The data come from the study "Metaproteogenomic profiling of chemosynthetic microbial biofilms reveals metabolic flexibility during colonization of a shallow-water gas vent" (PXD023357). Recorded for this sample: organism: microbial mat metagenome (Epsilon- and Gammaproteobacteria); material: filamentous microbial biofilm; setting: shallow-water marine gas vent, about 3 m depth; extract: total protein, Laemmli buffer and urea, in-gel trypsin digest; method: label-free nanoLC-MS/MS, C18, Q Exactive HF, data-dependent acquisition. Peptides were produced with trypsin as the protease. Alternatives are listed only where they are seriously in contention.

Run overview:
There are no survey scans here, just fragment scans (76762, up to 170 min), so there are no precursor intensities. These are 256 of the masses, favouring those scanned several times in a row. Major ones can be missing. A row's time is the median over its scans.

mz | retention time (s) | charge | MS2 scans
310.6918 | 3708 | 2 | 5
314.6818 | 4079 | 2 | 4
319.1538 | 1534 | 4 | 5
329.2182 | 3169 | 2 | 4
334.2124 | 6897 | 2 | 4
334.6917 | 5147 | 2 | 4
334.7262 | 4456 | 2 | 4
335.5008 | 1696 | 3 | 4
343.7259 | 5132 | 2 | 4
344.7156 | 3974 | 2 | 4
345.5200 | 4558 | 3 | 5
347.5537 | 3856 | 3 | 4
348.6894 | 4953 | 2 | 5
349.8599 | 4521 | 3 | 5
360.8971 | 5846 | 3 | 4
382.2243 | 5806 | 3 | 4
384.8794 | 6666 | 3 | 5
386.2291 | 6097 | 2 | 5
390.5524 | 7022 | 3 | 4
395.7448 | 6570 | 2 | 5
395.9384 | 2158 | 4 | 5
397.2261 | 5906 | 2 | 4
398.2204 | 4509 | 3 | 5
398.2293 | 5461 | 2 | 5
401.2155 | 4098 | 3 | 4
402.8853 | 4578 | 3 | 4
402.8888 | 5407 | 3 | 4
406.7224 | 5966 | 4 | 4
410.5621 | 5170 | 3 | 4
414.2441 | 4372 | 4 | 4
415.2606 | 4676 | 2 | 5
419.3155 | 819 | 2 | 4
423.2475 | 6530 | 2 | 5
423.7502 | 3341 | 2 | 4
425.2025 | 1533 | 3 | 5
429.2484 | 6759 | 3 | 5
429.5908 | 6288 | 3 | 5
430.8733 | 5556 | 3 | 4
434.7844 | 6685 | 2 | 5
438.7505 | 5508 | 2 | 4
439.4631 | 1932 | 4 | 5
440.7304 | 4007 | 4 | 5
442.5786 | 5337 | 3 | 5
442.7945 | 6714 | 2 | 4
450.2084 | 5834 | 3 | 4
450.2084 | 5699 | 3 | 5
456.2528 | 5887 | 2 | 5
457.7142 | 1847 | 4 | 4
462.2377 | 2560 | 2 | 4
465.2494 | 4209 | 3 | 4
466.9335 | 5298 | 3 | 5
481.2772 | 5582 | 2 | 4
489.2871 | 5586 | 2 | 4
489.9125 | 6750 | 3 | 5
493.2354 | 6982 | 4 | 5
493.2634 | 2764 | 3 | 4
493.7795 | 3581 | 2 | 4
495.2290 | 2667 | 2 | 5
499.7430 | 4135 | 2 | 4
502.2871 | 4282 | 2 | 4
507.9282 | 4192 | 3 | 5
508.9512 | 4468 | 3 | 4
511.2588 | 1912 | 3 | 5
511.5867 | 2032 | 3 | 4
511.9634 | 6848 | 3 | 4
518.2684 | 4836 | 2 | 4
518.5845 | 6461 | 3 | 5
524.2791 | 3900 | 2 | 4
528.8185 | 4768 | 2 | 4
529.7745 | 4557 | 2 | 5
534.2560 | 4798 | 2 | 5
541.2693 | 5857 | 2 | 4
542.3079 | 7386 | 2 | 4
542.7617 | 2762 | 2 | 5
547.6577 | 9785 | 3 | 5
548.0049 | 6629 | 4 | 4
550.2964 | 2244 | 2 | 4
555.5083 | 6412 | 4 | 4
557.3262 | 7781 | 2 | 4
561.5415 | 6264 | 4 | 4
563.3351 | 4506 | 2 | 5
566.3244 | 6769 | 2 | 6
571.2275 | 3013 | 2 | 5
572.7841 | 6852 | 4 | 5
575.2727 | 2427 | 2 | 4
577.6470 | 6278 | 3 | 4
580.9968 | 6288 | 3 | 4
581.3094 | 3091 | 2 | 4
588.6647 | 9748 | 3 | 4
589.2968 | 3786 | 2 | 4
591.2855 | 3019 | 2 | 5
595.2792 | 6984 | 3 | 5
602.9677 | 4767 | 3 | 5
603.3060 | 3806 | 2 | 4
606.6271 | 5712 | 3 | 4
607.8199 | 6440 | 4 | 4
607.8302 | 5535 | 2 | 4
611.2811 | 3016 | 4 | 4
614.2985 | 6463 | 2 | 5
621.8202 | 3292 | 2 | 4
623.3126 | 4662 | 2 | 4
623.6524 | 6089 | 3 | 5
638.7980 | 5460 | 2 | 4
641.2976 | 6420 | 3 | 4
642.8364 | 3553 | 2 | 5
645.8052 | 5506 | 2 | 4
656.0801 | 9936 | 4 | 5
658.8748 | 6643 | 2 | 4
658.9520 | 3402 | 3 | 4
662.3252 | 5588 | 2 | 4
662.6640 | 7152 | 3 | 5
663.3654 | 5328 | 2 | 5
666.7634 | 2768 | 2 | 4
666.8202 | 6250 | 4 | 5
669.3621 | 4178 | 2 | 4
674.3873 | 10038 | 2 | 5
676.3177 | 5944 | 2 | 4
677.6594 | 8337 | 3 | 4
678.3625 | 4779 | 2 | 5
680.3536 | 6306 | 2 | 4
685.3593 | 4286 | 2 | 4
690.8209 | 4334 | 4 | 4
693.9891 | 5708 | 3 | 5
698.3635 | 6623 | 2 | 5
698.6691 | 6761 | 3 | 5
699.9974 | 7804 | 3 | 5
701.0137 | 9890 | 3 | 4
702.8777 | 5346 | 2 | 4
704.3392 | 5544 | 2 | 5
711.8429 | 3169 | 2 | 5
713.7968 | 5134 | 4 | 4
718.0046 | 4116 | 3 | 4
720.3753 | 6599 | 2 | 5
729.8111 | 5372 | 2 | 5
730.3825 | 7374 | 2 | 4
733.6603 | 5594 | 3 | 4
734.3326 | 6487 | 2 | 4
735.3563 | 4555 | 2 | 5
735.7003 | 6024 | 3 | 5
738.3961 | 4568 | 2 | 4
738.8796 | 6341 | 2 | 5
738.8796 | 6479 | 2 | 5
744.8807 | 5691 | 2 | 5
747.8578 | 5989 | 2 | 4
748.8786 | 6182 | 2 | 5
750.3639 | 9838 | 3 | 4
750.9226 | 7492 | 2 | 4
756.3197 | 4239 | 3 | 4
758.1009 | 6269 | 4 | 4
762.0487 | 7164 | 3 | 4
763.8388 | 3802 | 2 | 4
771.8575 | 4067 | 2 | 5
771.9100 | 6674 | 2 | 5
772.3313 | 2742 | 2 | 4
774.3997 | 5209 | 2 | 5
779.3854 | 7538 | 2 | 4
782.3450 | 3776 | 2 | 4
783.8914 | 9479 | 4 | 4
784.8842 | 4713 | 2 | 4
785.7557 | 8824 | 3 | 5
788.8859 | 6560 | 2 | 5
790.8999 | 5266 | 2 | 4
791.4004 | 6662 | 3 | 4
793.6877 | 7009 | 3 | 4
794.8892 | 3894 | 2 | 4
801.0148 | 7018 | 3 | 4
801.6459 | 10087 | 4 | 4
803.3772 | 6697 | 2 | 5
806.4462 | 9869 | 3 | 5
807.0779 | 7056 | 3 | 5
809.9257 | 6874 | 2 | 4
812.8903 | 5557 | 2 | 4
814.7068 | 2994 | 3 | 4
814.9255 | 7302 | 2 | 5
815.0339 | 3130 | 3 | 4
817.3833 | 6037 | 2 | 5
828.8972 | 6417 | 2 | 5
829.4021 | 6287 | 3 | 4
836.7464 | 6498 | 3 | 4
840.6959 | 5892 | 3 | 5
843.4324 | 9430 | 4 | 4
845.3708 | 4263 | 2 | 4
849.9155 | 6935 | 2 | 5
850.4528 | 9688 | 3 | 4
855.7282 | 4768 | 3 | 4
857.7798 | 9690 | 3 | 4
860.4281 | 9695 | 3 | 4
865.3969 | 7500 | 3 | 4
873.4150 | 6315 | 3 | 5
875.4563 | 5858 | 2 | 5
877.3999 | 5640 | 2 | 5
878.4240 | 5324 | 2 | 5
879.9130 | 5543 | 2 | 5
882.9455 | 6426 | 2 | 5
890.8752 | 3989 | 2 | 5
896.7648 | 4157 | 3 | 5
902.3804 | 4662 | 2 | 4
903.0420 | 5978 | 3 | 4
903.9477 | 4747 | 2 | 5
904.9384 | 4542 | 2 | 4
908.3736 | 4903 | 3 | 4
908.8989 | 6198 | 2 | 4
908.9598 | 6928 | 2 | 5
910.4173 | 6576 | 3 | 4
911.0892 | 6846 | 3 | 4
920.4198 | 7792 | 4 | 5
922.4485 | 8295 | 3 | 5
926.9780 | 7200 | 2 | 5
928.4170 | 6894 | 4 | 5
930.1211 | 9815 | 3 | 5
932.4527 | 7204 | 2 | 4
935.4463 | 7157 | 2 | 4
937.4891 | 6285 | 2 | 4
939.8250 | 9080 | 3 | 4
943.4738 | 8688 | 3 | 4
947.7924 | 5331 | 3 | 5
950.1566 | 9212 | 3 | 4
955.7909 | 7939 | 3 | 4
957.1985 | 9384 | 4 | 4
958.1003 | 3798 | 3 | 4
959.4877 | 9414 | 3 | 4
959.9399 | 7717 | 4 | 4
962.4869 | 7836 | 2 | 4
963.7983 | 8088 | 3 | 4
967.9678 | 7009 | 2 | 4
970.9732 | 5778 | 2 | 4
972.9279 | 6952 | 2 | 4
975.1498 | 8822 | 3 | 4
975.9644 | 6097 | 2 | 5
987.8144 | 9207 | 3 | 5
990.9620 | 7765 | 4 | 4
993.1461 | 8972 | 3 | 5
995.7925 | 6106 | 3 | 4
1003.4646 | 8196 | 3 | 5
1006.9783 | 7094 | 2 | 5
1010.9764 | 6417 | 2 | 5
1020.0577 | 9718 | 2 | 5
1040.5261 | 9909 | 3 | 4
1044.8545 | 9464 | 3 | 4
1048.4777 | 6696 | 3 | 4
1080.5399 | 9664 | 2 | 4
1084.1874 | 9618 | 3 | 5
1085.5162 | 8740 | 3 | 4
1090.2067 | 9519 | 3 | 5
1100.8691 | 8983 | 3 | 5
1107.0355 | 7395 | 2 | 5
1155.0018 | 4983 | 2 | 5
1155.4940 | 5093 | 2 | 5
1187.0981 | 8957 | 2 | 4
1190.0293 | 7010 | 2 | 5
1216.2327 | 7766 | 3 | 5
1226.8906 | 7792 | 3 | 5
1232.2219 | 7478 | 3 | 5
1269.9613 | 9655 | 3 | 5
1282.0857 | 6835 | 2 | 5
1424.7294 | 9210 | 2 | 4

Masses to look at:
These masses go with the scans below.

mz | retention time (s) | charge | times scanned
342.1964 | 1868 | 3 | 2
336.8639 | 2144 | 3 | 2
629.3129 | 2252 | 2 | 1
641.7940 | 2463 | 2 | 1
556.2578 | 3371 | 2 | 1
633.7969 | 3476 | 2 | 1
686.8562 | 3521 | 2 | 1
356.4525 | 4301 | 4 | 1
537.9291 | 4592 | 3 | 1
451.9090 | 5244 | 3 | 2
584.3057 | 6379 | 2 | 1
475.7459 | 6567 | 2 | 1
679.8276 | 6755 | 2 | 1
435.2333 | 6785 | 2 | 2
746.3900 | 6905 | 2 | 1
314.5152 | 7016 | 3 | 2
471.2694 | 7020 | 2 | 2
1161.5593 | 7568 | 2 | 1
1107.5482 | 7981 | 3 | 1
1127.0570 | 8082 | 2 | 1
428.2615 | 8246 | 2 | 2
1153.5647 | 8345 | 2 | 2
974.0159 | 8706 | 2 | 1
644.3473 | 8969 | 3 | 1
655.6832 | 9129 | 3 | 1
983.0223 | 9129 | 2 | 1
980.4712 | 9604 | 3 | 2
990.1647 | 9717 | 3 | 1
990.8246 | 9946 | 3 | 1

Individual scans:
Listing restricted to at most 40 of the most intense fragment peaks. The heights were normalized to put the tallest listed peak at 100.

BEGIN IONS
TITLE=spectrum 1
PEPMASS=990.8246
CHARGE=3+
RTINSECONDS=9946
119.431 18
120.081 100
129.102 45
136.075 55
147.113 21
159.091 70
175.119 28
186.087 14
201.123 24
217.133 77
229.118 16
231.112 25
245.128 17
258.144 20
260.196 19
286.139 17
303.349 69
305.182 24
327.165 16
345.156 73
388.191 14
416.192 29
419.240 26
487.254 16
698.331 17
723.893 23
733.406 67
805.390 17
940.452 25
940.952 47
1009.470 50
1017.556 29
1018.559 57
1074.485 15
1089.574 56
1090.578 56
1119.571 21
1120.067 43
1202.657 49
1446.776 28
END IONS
Peak identities: 147.113: y1 +K | 305.182: y3 +GT | 733.406: y7 | 1089.574: y10 +DQI | 1202.657: y11 +I | 1446.776: y13 +PF | 723.893: y13++ | 286.139: b3 +EGV | 940.952: b16++ | 129.102: y1-H2O | 258.144: a3 | 120.081: Imm-F | 136.075: Imm-Y | 1090.578: y10 13C
ID: EGVLNN[+0.9840]YHSTLFM[+15.9949]PFIDQISELVGTK via the M+1 peak (possible, 45%); or EGVLN[+0.9840]NYHSTLFM[+15.9949]PFIDQISELVGTK via the M+1 peak (possible, 40%)

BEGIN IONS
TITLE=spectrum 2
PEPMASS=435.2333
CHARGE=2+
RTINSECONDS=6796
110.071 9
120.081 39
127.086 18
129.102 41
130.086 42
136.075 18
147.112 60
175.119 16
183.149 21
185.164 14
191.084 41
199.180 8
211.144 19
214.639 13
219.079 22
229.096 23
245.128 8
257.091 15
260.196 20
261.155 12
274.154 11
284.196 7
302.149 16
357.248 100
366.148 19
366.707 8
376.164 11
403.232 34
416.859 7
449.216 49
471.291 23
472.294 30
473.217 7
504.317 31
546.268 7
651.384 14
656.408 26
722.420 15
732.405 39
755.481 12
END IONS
Peak identities: none
ID: none found

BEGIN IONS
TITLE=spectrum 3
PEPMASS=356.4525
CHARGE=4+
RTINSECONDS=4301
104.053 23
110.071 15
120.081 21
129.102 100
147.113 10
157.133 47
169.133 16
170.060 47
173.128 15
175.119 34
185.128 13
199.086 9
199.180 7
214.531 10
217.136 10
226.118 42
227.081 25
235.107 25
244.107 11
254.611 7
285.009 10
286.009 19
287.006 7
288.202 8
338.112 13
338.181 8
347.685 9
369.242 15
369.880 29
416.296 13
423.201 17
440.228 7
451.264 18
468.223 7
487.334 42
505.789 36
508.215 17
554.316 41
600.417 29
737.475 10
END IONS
Peak identities: 175.119: y1 +R | 416.296: y3 +LK | 487.334: y4 +A | 600.417: y5 +L | 737.475: y6 +H | 369.242: y6++ | 505.789: y9++ +GSE | 554.316: y10++ +P | 369.880: y10+++ | 185.128: b2 +AL | 157.133: a2 | 508.215: internal PGSEH | 104.053: Imm-M | 110.071: Imm-H
ID: ALMPGSEHLALKR (confident, 99%)

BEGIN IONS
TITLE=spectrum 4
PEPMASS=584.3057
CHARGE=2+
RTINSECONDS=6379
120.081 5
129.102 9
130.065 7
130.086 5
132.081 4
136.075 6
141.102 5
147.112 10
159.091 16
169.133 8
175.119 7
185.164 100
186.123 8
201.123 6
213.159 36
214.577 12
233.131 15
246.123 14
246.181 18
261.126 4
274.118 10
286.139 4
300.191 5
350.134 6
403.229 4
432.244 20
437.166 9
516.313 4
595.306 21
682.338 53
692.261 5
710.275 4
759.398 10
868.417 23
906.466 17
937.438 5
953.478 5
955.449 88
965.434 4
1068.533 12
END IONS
Peak identities: 147.112: y1 +K | 246.181: y2 +V | 432.244: y4 +GE | 595.306: y5 +Y | 682.338: y6 +S | 868.417: y7 +W | 955.449: y8 +S | 1068.533: y9 +L | 213.159: b2 +VL | 300.191: b3 +S | 129.102: y1-H2O | 130.086: y1-NH3 | 937.438: y8-H2O | 185.164: a2 | 201.123: internal LS | 246.123: internal SW-CO | 274.118: internal SW | 286.139: internal GEV | 350.134: internal YGE | 437.166: internal SYGE | 136.075: Imm-Y | 159.091: Imm-W
ID: VLSWSYGEVK (confident, 99%)

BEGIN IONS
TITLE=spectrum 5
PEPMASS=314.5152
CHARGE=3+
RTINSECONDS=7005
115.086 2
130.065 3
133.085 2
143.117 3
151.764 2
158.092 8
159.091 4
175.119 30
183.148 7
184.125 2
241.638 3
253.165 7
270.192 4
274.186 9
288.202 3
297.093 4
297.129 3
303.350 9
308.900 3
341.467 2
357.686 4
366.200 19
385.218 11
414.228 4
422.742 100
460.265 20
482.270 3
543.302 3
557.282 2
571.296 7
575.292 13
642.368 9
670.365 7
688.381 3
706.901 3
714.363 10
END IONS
Peak identities: 175.119: y1 +R | 274.186: y2 +V | 460.265: y3 +W | 575.292: y4 +D | 366.200: y5++ +R | 422.742: y6++ +I | 184.125: b3++ +PIR | 482.270: b4 +D | 241.638: b4++ | 158.092: y1-NH3 | 557.282: y4-H2O | 714.363: y5-NH3 | 357.686: y5-NH3++ | 414.228: y6-NH3++ | 183.148: a2 | 270.192: internal IR | 385.218: internal IRD | 571.296: internal IRDW | 159.091: Imm-W
ID: PIRDWVR (confident, 99%)

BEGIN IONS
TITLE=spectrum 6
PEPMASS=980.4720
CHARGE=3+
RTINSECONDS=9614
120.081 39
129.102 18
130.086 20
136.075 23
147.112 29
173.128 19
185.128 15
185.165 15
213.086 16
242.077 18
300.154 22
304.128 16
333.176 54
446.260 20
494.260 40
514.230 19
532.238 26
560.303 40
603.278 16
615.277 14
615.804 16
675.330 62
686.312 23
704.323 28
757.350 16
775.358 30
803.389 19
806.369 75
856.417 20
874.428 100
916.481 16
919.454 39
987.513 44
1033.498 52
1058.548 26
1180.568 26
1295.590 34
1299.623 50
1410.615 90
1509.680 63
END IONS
Peak identities: 147.112: y1 +K | 333.176: y3 +GE | 446.260: y4 +L | 560.303: y5 +N | 675.330: y6 +D | 213.086: b2 +PD | 532.238: b5 +FTA | 704.323: b7 +TA | 803.389: b8 +V | 916.481: b9 +L | 987.513: b10 +A | 129.102: y1-H2O | 130.086: y1-NH3 | 514.230: b5-H2O | 615.277: b6-H2O | 686.312: b7-H2O | 300.154: internal LAD | 120.081: Imm-F
ID: PDFTATAVLADGQIVEDFNLM[+15.9949]DNLGEK (probable, 90%)

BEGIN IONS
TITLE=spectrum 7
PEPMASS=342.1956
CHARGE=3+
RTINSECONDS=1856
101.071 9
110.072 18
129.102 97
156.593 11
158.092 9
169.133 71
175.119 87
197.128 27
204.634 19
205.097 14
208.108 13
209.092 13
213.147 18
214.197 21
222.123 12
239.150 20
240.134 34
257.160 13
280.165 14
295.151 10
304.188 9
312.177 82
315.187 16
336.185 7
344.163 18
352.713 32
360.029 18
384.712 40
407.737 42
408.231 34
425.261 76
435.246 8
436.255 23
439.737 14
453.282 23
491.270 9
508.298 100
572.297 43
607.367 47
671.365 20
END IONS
Peak identities: 175.119: y1 +R | 312.177: y2 +H | 156.593: y2++ | 425.261: y3 +I | 572.297: y4 +M[+15.9949] | 671.365: y5 +V | 336.185: y5++ | 384.712: y6++ +P | 257.160: b2 +KQ | 453.282: b4 +PV | 158.092: y1-NH3 | 295.151: y2-NH3 | 408.231: y3-NH3 | 508.298: y4-CH4SO | 607.367: y5-CH4SO | 304.188: y5-CH4SO++ | 352.713: y6-CH4SO++ | 239.150: b2-H2O | 240.134: b2-NH3 | 436.255: b4-NH3 | 169.133: internal PV-CO | 197.128: internal PV | 344.163: internal PVM[+15.9949] | 101.071: Imm-Q | 110.072: Imm-H
ID: KQPVM[+15.9949]IHR (confident, 99%)

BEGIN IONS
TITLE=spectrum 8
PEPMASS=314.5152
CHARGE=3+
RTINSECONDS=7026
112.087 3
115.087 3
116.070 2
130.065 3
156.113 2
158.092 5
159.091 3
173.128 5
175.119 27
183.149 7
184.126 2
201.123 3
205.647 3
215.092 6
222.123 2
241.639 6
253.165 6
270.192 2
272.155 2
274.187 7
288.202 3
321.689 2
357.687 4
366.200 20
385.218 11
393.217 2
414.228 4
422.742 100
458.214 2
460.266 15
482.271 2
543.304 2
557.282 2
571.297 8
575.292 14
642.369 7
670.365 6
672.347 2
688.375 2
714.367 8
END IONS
The same precursor as scan 5 and at about the same time. Recurring here: scan 5's b4, b4++, y1, y2, y3, y4, y5++ and y6++.
Peak identities: 175.119: y1 +R | 274.187: y2 +V | 460.266: y3 +W | 575.292: y4 +D | 366.200: y5++ +R | 422.742: y6++ +I | 184.126: b3++ +PIR | 482.271: b4 +D | 241.639: b4++ | 158.092: y1-NH3 | 222.123: y3-NH3++ | 557.282: y4-H2O | 714.367: y5-NH3 | 357.687: y5-NH3++ | 414.228: y6-NH3++ | 183.149: a2 | 270.192: internal IR | 385.218: internal IRD | 458.214: internal RDW | 571.297: internal IRDW | 112.087: Imm-R-NH3 | 159.091: Imm-W
ID: PIRDWVR (confident, 99%)

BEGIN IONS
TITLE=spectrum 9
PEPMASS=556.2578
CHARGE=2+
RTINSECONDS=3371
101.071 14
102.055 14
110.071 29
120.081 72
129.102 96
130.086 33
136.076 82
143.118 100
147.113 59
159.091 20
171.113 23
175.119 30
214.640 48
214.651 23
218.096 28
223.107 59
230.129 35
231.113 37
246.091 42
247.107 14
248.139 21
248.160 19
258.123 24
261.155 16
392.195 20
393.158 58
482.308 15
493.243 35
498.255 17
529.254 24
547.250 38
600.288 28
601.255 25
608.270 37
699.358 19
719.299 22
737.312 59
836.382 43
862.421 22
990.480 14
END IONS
Peak identities: 147.113: y1 +K | 248.160: y2 +T | 493.243: y4 +MN | 608.270: y5 +D | 737.312: y6 +E | 836.382: y7 +V | 129.102: y1-H2O | 130.086: y1-NH3 | 719.299: y6-H2O | 258.123: b2-H2O | 601.255: b5-H2O | 101.071: a1 | 248.139: a2 | 547.250: p-H2O++ | 102.055: Imm-E | 120.081: Imm-F
ID: QFVEDMNTK (confident, 99%)

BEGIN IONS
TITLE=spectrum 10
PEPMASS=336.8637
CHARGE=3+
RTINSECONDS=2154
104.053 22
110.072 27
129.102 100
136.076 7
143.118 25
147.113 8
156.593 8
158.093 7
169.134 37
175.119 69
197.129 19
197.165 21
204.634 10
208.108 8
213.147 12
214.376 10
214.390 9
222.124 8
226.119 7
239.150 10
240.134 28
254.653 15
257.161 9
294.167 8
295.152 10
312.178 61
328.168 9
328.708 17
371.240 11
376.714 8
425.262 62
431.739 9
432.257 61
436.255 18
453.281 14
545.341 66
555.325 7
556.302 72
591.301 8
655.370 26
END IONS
Against scan 7, the neutral mass is about 16.00 Da lighter. Shared peaks include that scan's b2, b4, y1, y2, y2++ and y3. Shifted by that mass, divided by the ion's charge: scan 7's y4 to 556.302, y5 to 655.370, y6++ to 376.714.
Peak identities: 175.119: y1 +R | 312.178: y2 +H | 156.593: y2++ | 425.262: y3 +I | 556.302: y4 +M | 655.370: y5 +V | 376.714: y6++ +P | 257.161: b2 +KQ | 453.281: b4 +PV | 158.093: y1-NH3 | 294.167: y2-H2O | 295.152: y2-NH3 | 239.150: b2-H2O | 240.134: b2-NH3 | 436.255: b4-NH3 | 169.134: internal PV-CO | 197.129: internal PV | 226.119: internal QP | 328.168: internal PVM | 104.053: Imm-M | 110.072: Imm-H
ID: KQPVMIHR (confident, 99%)

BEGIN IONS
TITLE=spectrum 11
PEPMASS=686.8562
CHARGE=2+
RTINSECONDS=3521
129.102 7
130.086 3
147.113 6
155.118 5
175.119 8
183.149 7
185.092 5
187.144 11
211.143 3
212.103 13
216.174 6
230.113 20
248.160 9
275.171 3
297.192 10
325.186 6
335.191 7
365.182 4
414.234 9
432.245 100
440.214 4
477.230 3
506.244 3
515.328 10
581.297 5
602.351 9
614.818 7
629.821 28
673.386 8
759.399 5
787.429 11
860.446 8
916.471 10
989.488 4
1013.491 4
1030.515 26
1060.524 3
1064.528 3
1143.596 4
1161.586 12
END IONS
Peak identities: 147.113: y1 +K | 248.160: y2 +T | 335.191: y3 +S | 432.245: y4 +P | 602.351: y6 +GI | 673.386: y7 +A | 787.429: y8 +N | 916.471: y9 +E | 1030.515: y10 +N | 1143.596: y11 +I | 230.113: b3 +GAT | 129.102: y1-H2O | 130.086: y1-NH3 | 414.234: y4-H2O | 1013.491: y10-NH3 | 212.103: b3-H2O | 325.186: b4-H2O | 440.214: b5-NH3 | 183.149: internal IP-CO | 185.092: internal PS | 211.143: internal IP
ID: GATINENAGIPSTK (confident, 99%)

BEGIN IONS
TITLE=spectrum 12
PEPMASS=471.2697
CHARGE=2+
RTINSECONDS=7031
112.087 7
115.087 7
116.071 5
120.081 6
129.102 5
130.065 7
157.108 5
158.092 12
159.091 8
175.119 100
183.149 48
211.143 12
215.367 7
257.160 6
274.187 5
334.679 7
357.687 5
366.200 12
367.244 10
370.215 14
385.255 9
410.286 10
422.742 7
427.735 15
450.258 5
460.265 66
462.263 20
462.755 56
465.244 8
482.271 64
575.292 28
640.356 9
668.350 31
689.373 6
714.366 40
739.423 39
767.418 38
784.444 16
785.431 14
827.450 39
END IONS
The same neutral mass as scan 5, in a different charge state and at about the same time. Shared peaks include scan 5's b4, y1, y2, y3, y4, y5++ and y6++.
Peak identities: 175.119: y1 +R | 274.187: y2 +V | 460.265: y3 +W | 575.292: y4 +D | 366.200: y5++ +R | 422.742: y6++ +I | 211.143: b2 +PI | 367.244: b3 +R | 482.271: b4 +D | 668.350: b5 +W | 334.679: b5++ | 767.418: b6 +V | 157.108: y1-H2O | 158.092: y1-NH3 | 257.160: y2-NH3 | 714.366: y5-NH3 | 357.687: y5-NH3++ | 827.450: y6-NH3 | 465.244: b4-NH3 | 183.149: a2 | 640.356: a5 | 739.423: a6 | 462.263: p-H2O++ | 462.755: p-NH3++ | 112.087: Imm-R-NH3 | 159.091: Imm-W
ID: PIRDWVR (confident, 99%)

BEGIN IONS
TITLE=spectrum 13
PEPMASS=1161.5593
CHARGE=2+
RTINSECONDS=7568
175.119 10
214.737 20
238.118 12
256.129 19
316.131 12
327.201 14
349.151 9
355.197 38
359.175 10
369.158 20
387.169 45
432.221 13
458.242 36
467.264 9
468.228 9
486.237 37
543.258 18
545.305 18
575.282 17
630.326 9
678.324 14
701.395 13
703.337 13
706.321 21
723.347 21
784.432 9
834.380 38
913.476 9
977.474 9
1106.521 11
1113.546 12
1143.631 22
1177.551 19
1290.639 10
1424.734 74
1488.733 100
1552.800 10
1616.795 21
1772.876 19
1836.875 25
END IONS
Peak identities: 175.119: y1 +R | 432.221: y3 +QE | 545.305: y4 +L | 701.395: y6 +GV | 977.474: y8 +EM[+15.9949] | 1106.521: y9 +E | 1177.551: y10 +A | 1290.639: y11 +L | 1488.733: y13 +PT | 1616.795: y14 +Q | 1836.875: y16 +GY | 316.131: b3 +MPS | 387.169: b4 +A | 486.237: b5 +V | 543.258: b6 +G | 706.321: b7 +Y | 834.380: b8 +Q | 784.432: y7-CH4SO | 913.476: y8-CH4SO | 1113.546: y10-CH4SO | 1424.734: y13-CH4SO | 1552.800: y14-CH4SO | 1772.876: y16-CH4SO | 369.158: b4-H2O | 468.228: b5-H2O | 359.175: a4 | 458.242: a5 | 678.324: a7 | 238.118: internal PSA-H2O | 256.129: internal PSA | 349.151: internal GYQ | 355.197: internal PSAV | 575.282: internal PSAVGY
ID: MPSAVGYQPTLAEEM[+15.9949]GVLQER (confident, 99%)

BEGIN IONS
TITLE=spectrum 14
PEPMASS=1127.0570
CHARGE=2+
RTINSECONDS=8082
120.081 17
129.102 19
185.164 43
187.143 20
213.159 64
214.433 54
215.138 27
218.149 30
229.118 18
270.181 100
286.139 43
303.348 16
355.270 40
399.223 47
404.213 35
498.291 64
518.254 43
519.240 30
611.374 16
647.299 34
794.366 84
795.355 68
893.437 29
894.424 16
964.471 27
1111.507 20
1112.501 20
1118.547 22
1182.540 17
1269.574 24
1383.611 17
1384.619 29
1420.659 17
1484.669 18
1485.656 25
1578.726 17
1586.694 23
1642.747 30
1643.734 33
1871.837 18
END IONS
Peak identities: none
ID: not identified

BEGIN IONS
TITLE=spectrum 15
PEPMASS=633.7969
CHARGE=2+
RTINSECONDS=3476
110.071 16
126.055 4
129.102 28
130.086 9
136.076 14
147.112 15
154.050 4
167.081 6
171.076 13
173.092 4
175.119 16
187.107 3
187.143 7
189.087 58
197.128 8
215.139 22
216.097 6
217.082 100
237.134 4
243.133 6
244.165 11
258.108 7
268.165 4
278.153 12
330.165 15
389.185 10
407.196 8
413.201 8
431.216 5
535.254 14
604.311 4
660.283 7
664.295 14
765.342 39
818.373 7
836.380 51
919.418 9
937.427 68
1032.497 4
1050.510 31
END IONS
Peak identities: 147.112: y1 +K | 278.153: y2 +M | 407.196: y3 +E | 535.254: y4 +Q | 664.295: y5 +E | 765.342: y6 +T | 836.380: y7 +A | 937.427: y8 +T | 1050.510: y9 +L | 217.082: b2 +SE | 330.165: b3 +L | 431.216: b4 +T | 129.102: y1-H2O | 130.086: y1-NH3 | 389.185: y3-H2O | 818.373: y7-H2O | 919.418: y8-H2O | 1032.497: y9-H2O | 413.201: b4-H2O | 189.087: a2 | 173.092: internal TA | 187.143: internal LT-CO | 197.128: internal LT-H2O | 215.139: internal LT | 243.133: internal EL | 258.108: internal EQ
ID: SELTATEQEMK (confident, 99%)

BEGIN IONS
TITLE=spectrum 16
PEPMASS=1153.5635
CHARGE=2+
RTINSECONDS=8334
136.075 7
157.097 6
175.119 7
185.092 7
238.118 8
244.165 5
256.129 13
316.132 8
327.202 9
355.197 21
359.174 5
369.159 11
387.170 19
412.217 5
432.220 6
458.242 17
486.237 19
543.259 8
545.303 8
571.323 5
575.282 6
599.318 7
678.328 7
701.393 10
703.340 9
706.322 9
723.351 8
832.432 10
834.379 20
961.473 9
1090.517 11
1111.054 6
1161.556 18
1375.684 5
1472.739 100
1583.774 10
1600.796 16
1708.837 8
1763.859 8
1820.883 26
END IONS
Relative to scan 13, this peptide measures about 15.99 Da lighter. Recurring here: that scan's b5, b6, b7, b8, y1, y3, y4 and y6. Shifted by that mass: that scan's y8 to 961.473, y9 to 1090.517, y10 to 1161.556, y13 to 1472.739, y14 to 1600.796.
Peak identities: 175.119: y1 +R | 432.220: y3 +QE | 545.303: y4 +L | 701.393: y6 +GV | 832.432: y7 +M | 961.473: y8 +E | 1090.517: y9 +E | 1161.556: y10 +A | 1375.684: y12 +TL | 1472.739: y13 +P | 1600.796: y14 +Q | 1763.859: y15 +Y | 1820.883: y16 +G | 316.132: b3 +MPS | 387.170: b4 +A | 486.237: b5 +V | 543.259: b6 +G | 706.322: b7 +Y | 834.379: b8 +Q | 1583.774: y14-NH3 | 369.159: b4-H2O | 359.174: a4 | 458.242: a5 | 678.328: a7 | 157.097: internal VG | 185.092: internal PS | 238.118: internal PSA-H2O | 256.129: internal PSA | 355.197: internal PSAV | 412.217: internal PSAVG | 575.282: internal PSAVGY | 136.075: Imm-Y
ID: MPSAVGYQPTLAEEMGVLQER (confident, 99%)

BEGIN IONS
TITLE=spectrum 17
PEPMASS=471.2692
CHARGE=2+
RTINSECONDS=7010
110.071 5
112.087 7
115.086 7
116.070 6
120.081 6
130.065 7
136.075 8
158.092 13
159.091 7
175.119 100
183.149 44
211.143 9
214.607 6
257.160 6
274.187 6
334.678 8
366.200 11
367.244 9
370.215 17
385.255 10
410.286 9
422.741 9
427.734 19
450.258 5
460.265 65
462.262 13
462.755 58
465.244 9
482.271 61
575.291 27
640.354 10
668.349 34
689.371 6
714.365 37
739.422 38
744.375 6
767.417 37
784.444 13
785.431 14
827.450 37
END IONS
Same neutral mass as scan 5, at another charge and at about the same time. Shared peaks include that scan's b4, y1, y2, y3, y4, y5++ and y6++.
Peak identities: 175.119: y1 +R | 274.187: y2 +V | 460.265: y3 +W | 575.291: y4 +D | 366.200: y5++ +R | 422.741: y6++ +I | 211.143: b2 +PI | 367.244: b3 +R | 482.271: b4 +D | 668.349: b5 +W | 334.678: b5++ | 767.417: b6 +V | 158.092: y1-NH3 | 257.160: y2-NH3 | 714.365: y5-NH3 | 827.450: y6-NH3 | 465.244: b4-NH3 | 183.149: a2 | 640.354: a5 | 739.422: a6 | 462.262: p-H2O++ | 462.755: p-NH3++ | 112.087: Imm-R-NH3 | 159.091: Imm-W
ID: PIRDWVR (confident, 99%)

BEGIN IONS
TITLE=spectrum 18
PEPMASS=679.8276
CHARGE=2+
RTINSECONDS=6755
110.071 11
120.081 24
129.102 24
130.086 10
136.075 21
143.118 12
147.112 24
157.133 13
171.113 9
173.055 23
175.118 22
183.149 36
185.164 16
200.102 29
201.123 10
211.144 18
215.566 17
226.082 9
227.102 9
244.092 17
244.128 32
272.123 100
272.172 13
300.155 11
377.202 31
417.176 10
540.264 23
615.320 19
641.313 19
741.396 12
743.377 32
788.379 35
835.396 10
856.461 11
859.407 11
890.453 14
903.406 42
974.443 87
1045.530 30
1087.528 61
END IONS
Peak identities: 147.112: y1 +K | 377.202: y3 +TE | 540.264: y4 +Y | 641.313: y5 +T | 788.379: y6 +F | 903.406: y7 +D | 974.443: y8 +A | 1087.528: y9 +I | 173.055: b2 +DG | 272.123: b3 +V | 129.102: y1-H2O | 130.086: y1-NH3 | 244.128: a3 | 300.155: internal IAD | 120.081: Imm-F | 136.075: Imm-Y
ID: DGVIADFTYTEK (confident, 99%)

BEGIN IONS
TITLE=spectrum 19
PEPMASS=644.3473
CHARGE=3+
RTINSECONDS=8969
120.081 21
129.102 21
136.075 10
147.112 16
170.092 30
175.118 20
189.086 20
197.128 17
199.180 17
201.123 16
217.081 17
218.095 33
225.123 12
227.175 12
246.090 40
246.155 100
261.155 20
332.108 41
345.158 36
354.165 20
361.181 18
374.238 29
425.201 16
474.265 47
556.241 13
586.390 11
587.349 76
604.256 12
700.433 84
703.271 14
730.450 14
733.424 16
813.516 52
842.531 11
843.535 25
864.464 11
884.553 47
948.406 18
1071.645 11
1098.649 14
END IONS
Peak identities: 175.118: y1 +R | 246.155: y2 +A | 361.181: y3 +D | 474.265: y4 +I | 587.349: y5 +L | 700.433: y6 +I | 813.516: y7 +I | 884.553: y8 +A | 1098.649: y10 +DV | 246.090: b2 +NM | 345.158: b3 +V | 948.406: b10 | 218.095: a2 | 189.086: internal ST | 199.180: internal II-CO | 201.123: internal VT | 227.175: internal II
ID: NMVTGASTADVAIILIDAR (confident, 99%)

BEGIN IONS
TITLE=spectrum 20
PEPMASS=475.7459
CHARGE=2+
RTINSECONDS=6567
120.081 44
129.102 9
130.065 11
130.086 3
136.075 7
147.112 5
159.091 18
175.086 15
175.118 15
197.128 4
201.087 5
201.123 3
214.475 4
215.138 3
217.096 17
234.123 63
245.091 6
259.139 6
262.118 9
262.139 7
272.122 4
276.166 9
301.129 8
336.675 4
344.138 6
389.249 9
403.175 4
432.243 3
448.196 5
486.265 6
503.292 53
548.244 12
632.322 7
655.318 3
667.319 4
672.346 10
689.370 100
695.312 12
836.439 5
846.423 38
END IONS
Peak identities: 175.118: y1 +R | 276.166: y2 +T | 389.249: y3 +I | 503.292: y4 +N | 689.370: y5 +W | 836.439: y6 +F | 262.118: b2 +NF | 448.196: b3 +W | 259.139: y2-NH3 | 486.265: y4-NH3 | 672.346: y5-NH3 | 336.675: y5-NH3++ | 245.091: b2-NH3 | 234.123: a2 | 197.128: internal IT-H2O | 215.138: internal IT | 301.129: internal WN | 120.081: Imm-F | 159.091: Imm-W
ID: NFWNITR (confident, 99%)

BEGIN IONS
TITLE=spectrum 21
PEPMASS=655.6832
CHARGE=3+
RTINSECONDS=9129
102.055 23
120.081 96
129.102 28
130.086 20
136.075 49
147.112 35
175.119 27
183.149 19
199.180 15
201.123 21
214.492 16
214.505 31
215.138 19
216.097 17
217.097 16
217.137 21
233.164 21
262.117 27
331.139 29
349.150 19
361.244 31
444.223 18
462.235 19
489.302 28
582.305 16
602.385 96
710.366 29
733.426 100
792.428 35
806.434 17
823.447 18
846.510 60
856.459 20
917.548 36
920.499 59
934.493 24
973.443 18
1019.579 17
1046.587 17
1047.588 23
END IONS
Peak identities: 147.112: y1 +K | 361.244: y3 +TL | 489.302: y4 +Q | 602.385: y5 +L | 733.426: y6 +M | 846.510: y7 +L | 917.548: y8 +A | 1046.587: y9 +E | 262.117: b2 +FN | 349.150: b3 +S | 462.235: b4 +L | 129.102: y1-H2O | 130.086: y1-NH3 | 331.139: b3-H2O | 444.223: b4-H2O | 201.123: internal SL | 215.138: internal IT | 216.097: internal TN | 102.055: Imm-E | 120.081: Imm-F
ID: FNSLITNEEALMLQTLK (confident, 99%)

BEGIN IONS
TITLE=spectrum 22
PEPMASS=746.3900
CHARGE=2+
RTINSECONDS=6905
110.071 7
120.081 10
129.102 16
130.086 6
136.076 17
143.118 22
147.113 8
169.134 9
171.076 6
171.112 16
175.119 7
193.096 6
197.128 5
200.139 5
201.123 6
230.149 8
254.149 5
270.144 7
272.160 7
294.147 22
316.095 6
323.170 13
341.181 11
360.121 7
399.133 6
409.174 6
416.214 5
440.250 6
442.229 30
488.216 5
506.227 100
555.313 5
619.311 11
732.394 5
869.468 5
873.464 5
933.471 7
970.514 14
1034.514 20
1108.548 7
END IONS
Peak identities: 147.113: y1 +K | 294.147: y2 +M[+15.9949] | 409.174: y3 +D | 506.227: y4 +P | 619.311: y5 +L | 732.394: y6 +L | 933.471: y8 +SN | 1034.514: y9 +T | 171.112: b2 +GI | 272.160: b3 +T | 873.464: b9 | 129.102: y1-H2O | 130.086: y1-NH3 | 230.149: y2-CH4SO | 442.229: y4-CH4SO | 488.216: y4-H2O | 555.313: y5-CH4SO | 869.468: y8-CH4SO | 970.514: y9-CH4SO | 254.149: b3-H2O | 341.181: b4-H2O | 440.250: b5-H2O | 143.118: a2 | 201.123: internal VT | 360.121: internal PDM[+15.9949] | 416.214: internal TSNL
ID: GITSVTSNLLPDM[+15.9949]K (confident, 99%)

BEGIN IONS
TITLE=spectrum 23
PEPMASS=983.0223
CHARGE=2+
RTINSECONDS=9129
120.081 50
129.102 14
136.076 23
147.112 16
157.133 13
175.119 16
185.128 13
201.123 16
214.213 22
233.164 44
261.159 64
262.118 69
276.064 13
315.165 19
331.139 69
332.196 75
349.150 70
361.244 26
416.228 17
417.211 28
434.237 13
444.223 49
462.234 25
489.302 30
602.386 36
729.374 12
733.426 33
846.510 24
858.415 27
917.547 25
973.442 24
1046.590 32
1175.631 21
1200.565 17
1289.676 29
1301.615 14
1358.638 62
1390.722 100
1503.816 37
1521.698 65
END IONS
Same neutral mass as scan 21, at another charge and at about the same time. Recurring here: that scan's y1, y3, y4, y5, y6, y7, y8 and y9.
Peak identities: 147.112: y1 +K | 361.244: y3 +TL | 489.302: y4 +Q | 602.386: y5 +L | 733.426: y6 +M | 846.510: y7 +L | 917.547: y8 +A | 1046.590: y9 +E | 1175.631: y10 +E | 1289.676: y11 +N | 1390.722: y12 +T | 1503.816: y13 +I | 262.118: b2 +FN | 349.150: b3 +S | 462.234: b4 +L | 129.102: y1-H2O | 331.139: b3-H2O | 444.223: b4-H2O | 434.237: a4 | 157.133: internal AL-CO | 185.128: internal AL | 201.123: internal SL | 315.165: internal NSL | 120.081: Imm-F
ID: FNSLITNEEALMLQTLK (confident, 99%)

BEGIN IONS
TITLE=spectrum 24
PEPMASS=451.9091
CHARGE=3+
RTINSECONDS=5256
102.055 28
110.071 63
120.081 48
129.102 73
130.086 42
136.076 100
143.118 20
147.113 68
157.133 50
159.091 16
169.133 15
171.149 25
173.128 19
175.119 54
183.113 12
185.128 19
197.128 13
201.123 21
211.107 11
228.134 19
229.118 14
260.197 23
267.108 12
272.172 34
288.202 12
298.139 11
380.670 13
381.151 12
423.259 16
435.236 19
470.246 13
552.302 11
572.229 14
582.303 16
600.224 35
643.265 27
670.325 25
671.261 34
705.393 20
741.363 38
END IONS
Peak identities: 175.119: y1 +R | 470.246: y4 +HSA | 670.325: y6 +AE | 741.363: y7 +A | 185.128: b2 +AL | 157.133: a2 | 102.055: Imm-E | 110.071: Imm-H
ID: ALLDSLAAEHSAR (likely, 75%); or ALIDSLAAEHSAR (unlikely, 10%)
Leucine and isoleucine cannot be told apart here.

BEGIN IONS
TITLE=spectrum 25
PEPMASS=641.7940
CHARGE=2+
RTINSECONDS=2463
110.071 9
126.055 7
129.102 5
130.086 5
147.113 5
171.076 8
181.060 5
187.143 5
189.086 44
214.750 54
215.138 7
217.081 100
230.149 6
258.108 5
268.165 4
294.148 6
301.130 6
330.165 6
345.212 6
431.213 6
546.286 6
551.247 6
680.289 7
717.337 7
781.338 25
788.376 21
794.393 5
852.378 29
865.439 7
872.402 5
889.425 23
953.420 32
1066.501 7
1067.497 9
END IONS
Relative to scan 15, the neutral mass is about 15.99 Da heavier. The peaks in common include scan 15's b2, b3, b4 and y1. Shifted by that mass: scan 15's y2 to 294.148, y4 to 551.247, y5 to 680.289, y6 to 781.338, y7 to 852.378.
Peak identities: 147.113: y1 +K | 294.148: y2 +M[+15.9949] | 551.247: y4 +QE | 680.289: y5 +E | 781.338: y6 +T | 852.378: y7 +A | 953.420: y8 +T | 1066.501: y9 +L | 217.081: b2 +SE | 330.165: b3 +L | 431.213: b4 +T | 129.102: y1-H2O | 130.086: y1-NH3 | 230.149: y2-CH4SO | 717.337: y6-CH4SO | 788.376: y7-CH4SO | 889.425: y8-CH4SO | 189.086: a2 | 187.143: internal LT-CO | 215.138: internal LT | 258.108: internal EQ | 1067.497: y9 13C
ID: SELTATEQEM[+15.9949]K (confident, 99%)

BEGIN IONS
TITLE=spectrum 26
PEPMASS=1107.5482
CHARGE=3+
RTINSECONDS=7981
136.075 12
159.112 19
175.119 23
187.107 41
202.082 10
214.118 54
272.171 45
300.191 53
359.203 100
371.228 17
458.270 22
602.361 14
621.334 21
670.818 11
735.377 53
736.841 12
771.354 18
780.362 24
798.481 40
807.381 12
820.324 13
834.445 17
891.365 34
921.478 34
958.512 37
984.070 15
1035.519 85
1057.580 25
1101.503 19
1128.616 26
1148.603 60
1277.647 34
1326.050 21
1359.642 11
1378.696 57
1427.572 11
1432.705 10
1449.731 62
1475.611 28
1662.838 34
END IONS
Peak identities: 175.119: y1 +R | 272.171: y2 +P | 359.203: y3 +S | 458.270: y4 +V | 621.334: y5 +Y | 735.377: y6 +N | 834.445: y7 +V | 921.478: y8 +S | 1035.519: y9 +N | 1148.603: y10 +I | 1277.647: y11 +E | 1378.696: y12 +T | 1449.731: y13 +A | 1662.838: y16 +GGV | 820.324: b7 | 891.365: b8 +A | 1101.503: b10 +PL | 736.841: b14++ | 780.362: b15++ +S | 1432.705: y13-NH3 | 670.818: b13-H2O++ | 771.354: b15-H2O++ | 159.112: internal SV-CO | 187.107: internal SV | 202.082: internal NS | 214.118: internal VN | 371.228: internal LGSL | 136.075: Imm-Y
ID: AAEYM[+15.9949]THAPLGSLNSVGGVATEINSVNYVSPR (confident, 99%)

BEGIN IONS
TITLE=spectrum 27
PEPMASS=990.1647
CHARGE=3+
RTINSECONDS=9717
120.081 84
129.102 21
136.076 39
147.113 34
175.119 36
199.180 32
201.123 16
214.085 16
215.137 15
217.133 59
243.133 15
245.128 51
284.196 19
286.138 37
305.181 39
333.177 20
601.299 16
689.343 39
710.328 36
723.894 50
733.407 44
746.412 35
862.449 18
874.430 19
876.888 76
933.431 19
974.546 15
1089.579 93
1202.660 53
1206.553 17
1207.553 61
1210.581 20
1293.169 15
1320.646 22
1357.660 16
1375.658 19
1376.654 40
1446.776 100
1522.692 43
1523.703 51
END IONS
Peak identities: 147.113: y1 +K | 305.181: y3 +GT | 733.407: y7 | 974.546: y9 +QI | 1089.579: y10 +D | 1202.660: y11 +I | 1446.776: y13 +PF | 723.894: y13++ | 286.138: b3 +EGV | 1375.658: b12 | 1522.692: b13 +M[+15.9949] | 129.102: y1-H2O | 1210.581: b11-H2O | 1357.660: b12-H2O | 201.123: internal IS | 215.137: internal TL | 217.133: internal PF-CO | 243.133: internal EL | 245.128: internal PF | 601.299: internal PFIDQ | 120.081: Imm-F | 136.076: Imm-Y | 1523.703: b13 13C
ID: EGVLNNYHSTLFM[+15.9949]PFIDQISELVGTK (probable, 90%)

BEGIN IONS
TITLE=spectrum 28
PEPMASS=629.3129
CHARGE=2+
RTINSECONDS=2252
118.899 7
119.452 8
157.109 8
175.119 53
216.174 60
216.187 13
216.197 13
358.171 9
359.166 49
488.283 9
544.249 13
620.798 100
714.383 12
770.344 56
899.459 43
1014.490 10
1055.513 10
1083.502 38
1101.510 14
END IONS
Peak identities: 175.119: y1 +R | 488.283: y4 +IAE | 714.383: y6 +PE | 899.459: y8 +AN | 1014.490: y9 +D | 1101.510: y10 +S | 359.166: b3 +RSD | 544.249: b5 +AN | 770.344: b7 +PE | 1083.502: b10 +IAE | 157.109: y1-H2O | 358.171: y3-NH3 | 1055.513: a10 | 620.798: p-NH3++
ID: RSDANPEIAER (confident, 99%)

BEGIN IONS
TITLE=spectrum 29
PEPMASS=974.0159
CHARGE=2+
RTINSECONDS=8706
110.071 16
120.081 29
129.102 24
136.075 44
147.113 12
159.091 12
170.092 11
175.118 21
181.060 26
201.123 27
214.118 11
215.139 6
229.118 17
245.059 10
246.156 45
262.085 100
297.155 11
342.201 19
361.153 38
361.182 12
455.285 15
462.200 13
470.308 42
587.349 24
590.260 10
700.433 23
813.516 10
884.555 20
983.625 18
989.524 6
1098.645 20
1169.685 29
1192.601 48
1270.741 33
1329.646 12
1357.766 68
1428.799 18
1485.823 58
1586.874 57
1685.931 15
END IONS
Relative to scan 19, the neutral mass is about 16.00 Da heavier. Recurring here: that scan's y1, y2, y3, y5, y6, y7, y8 and y10. Shifted by that mass: that scan's b2 to 262.085, b3 to 361.153.
Peak identities: 175.118: y1 +R | 246.156: y2 +A | 361.182: y3 +D | 587.349: y5 +LI | 700.433: y6 +I | 813.516: y7 +I | 884.555: y8 +A | 983.625: y9 +V | 1098.645: y10 +D | 1169.685: y11 +A | 1270.741: y12 +T | 1357.766: y13 +S | 1428.799: y14 +A | 1485.823: y15 +G | 1685.931: y17 +VT | 262.085: b2 +NM[+15.9949] | 361.153: b3 +V | 462.200: b4 +T | 590.260: b6 +GA | 245.059: b2-NH3 | 297.155: b3-CH4SO | 201.123: internal VT | 229.118: internal ID | 342.201: internal LID | 455.285: internal ILID
ID: NM[+15.9949]VTGASTADVAIILIDAR (confident, 99%)

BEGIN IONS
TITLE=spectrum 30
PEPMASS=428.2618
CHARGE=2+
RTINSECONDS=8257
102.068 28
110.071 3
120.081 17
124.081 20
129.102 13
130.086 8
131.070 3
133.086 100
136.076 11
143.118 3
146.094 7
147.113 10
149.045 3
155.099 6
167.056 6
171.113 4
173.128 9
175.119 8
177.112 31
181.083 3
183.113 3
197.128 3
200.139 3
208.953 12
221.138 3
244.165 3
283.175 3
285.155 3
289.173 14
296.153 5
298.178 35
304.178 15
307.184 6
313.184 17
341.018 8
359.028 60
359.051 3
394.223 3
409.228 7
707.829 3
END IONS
Peak identities: none
ID: no confident match

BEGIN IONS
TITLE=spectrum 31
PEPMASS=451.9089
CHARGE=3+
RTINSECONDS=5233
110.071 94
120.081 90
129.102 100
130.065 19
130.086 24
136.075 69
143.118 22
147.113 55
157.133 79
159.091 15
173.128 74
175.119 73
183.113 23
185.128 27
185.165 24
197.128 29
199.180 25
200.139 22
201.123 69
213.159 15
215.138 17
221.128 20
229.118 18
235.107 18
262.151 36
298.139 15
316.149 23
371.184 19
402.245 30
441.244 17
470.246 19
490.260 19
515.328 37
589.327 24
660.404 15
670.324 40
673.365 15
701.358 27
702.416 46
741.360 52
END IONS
Peak identities: 175.119: y1 +R | 470.246: y4 +HSA | 670.324: y6 +AE | 741.360: y7 +A | 371.184: y7++ | 185.128: b2 +AL | 157.133: a2 | 298.139: internal LDS-H2O | 316.149: internal LDS | 110.071: Imm-H
ID: ALLDSLAAEHSAR (likely, 75%); or ALIDSLAAEHSAR (unlikely, 10%)
Leucine and isoleucine cannot be told apart here.

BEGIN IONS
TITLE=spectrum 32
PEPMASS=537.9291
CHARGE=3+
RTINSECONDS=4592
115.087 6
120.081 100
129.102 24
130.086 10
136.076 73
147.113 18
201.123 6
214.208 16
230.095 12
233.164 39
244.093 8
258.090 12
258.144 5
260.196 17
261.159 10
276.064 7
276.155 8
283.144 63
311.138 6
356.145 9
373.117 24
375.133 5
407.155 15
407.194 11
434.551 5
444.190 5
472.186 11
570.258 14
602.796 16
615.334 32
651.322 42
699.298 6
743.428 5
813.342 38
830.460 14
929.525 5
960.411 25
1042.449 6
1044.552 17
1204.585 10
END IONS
Peak identities: 147.113: y1 +K | 260.196: y2 +I | 615.334: y5 +PEE | 743.428: y6 +K | 830.460: y7 +S | 929.525: y8 +V | 1044.552: y9 +D | 1204.585: y10 +C[+57.0215] | 602.796: y10++ | 651.322: y11++ +P | 434.551: y11+++ | 311.138: b2 +FY | 129.102: y1-H2O | 130.086: y1-NH3 | 283.144: a2 | 230.095: internal PC[+57.0215]-CO | 258.090: internal PC[+57.0215] | 276.064: internal C[+57.0215]D | 356.145: internal PEE | 373.117: internal PC[+57.0215]D | 375.133: internal C[+57.0215]DV | 472.186: internal PC[+57.0215]DV | 120.081: Imm-F | 136.076: Imm-Y
ID: FYPC[+57.0215]DVSKPEEIK (confident, 99%)

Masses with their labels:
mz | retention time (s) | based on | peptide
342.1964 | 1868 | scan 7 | KQPVM[+15.9949]IHR
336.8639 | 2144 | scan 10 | KQPVMIHR
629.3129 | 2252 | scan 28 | RSDANPEIAER
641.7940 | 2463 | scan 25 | SELTATEQEM[+15.9949]K
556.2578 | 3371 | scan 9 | QFVEDMNTK
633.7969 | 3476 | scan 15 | SELTATEQEMK
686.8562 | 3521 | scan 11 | GATINENAGIPSTK
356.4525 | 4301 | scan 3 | ALMPGSEHLALKR
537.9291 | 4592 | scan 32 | FYPC[+57.0215]DVSKPEEIK
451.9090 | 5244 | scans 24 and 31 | ALLDSLAAEHSAR (I or L uncertain)
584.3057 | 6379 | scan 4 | VLSWSYGEVK
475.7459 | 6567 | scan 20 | NFWNITR
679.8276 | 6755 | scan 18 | DGVIADFTYTEK
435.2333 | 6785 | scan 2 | no label
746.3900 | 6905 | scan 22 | GITSVTSNLLPDM[+15.9949]K
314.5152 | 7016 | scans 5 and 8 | PIRDWVR
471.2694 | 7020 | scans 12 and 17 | PIRDWVR
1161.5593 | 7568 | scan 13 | MPSAVGYQPTLAEEM[+15.9949]GVLQER
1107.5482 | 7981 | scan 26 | AAEYM[+15.9949]THAPLGSLNSVGGVATEINSVNYVSPR
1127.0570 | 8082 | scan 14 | no label
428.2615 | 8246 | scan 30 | no label
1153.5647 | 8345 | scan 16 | MPSAVGYQPTLAEEMGVLQER
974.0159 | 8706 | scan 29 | NM[+15.9949]VTGASTADVAIILIDAR
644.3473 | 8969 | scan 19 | NMVTGASTADVAIILIDAR
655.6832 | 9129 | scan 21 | FNSLITNEEALMLQTLK
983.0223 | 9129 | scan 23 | FNSLITNEEALMLQTLK
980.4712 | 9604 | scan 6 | PDFTATAVLADGQIVEDFNLM[+15.9949]DNLGEK
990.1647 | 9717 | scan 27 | EGVLNNYHSTLFM[+15.9949]PFIDQISELVGTK
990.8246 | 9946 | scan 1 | EGVLNN[+0.9840]YHSTLFM[+15.9949]PFIDQISELVGTK via the M+1 peak (uncertain)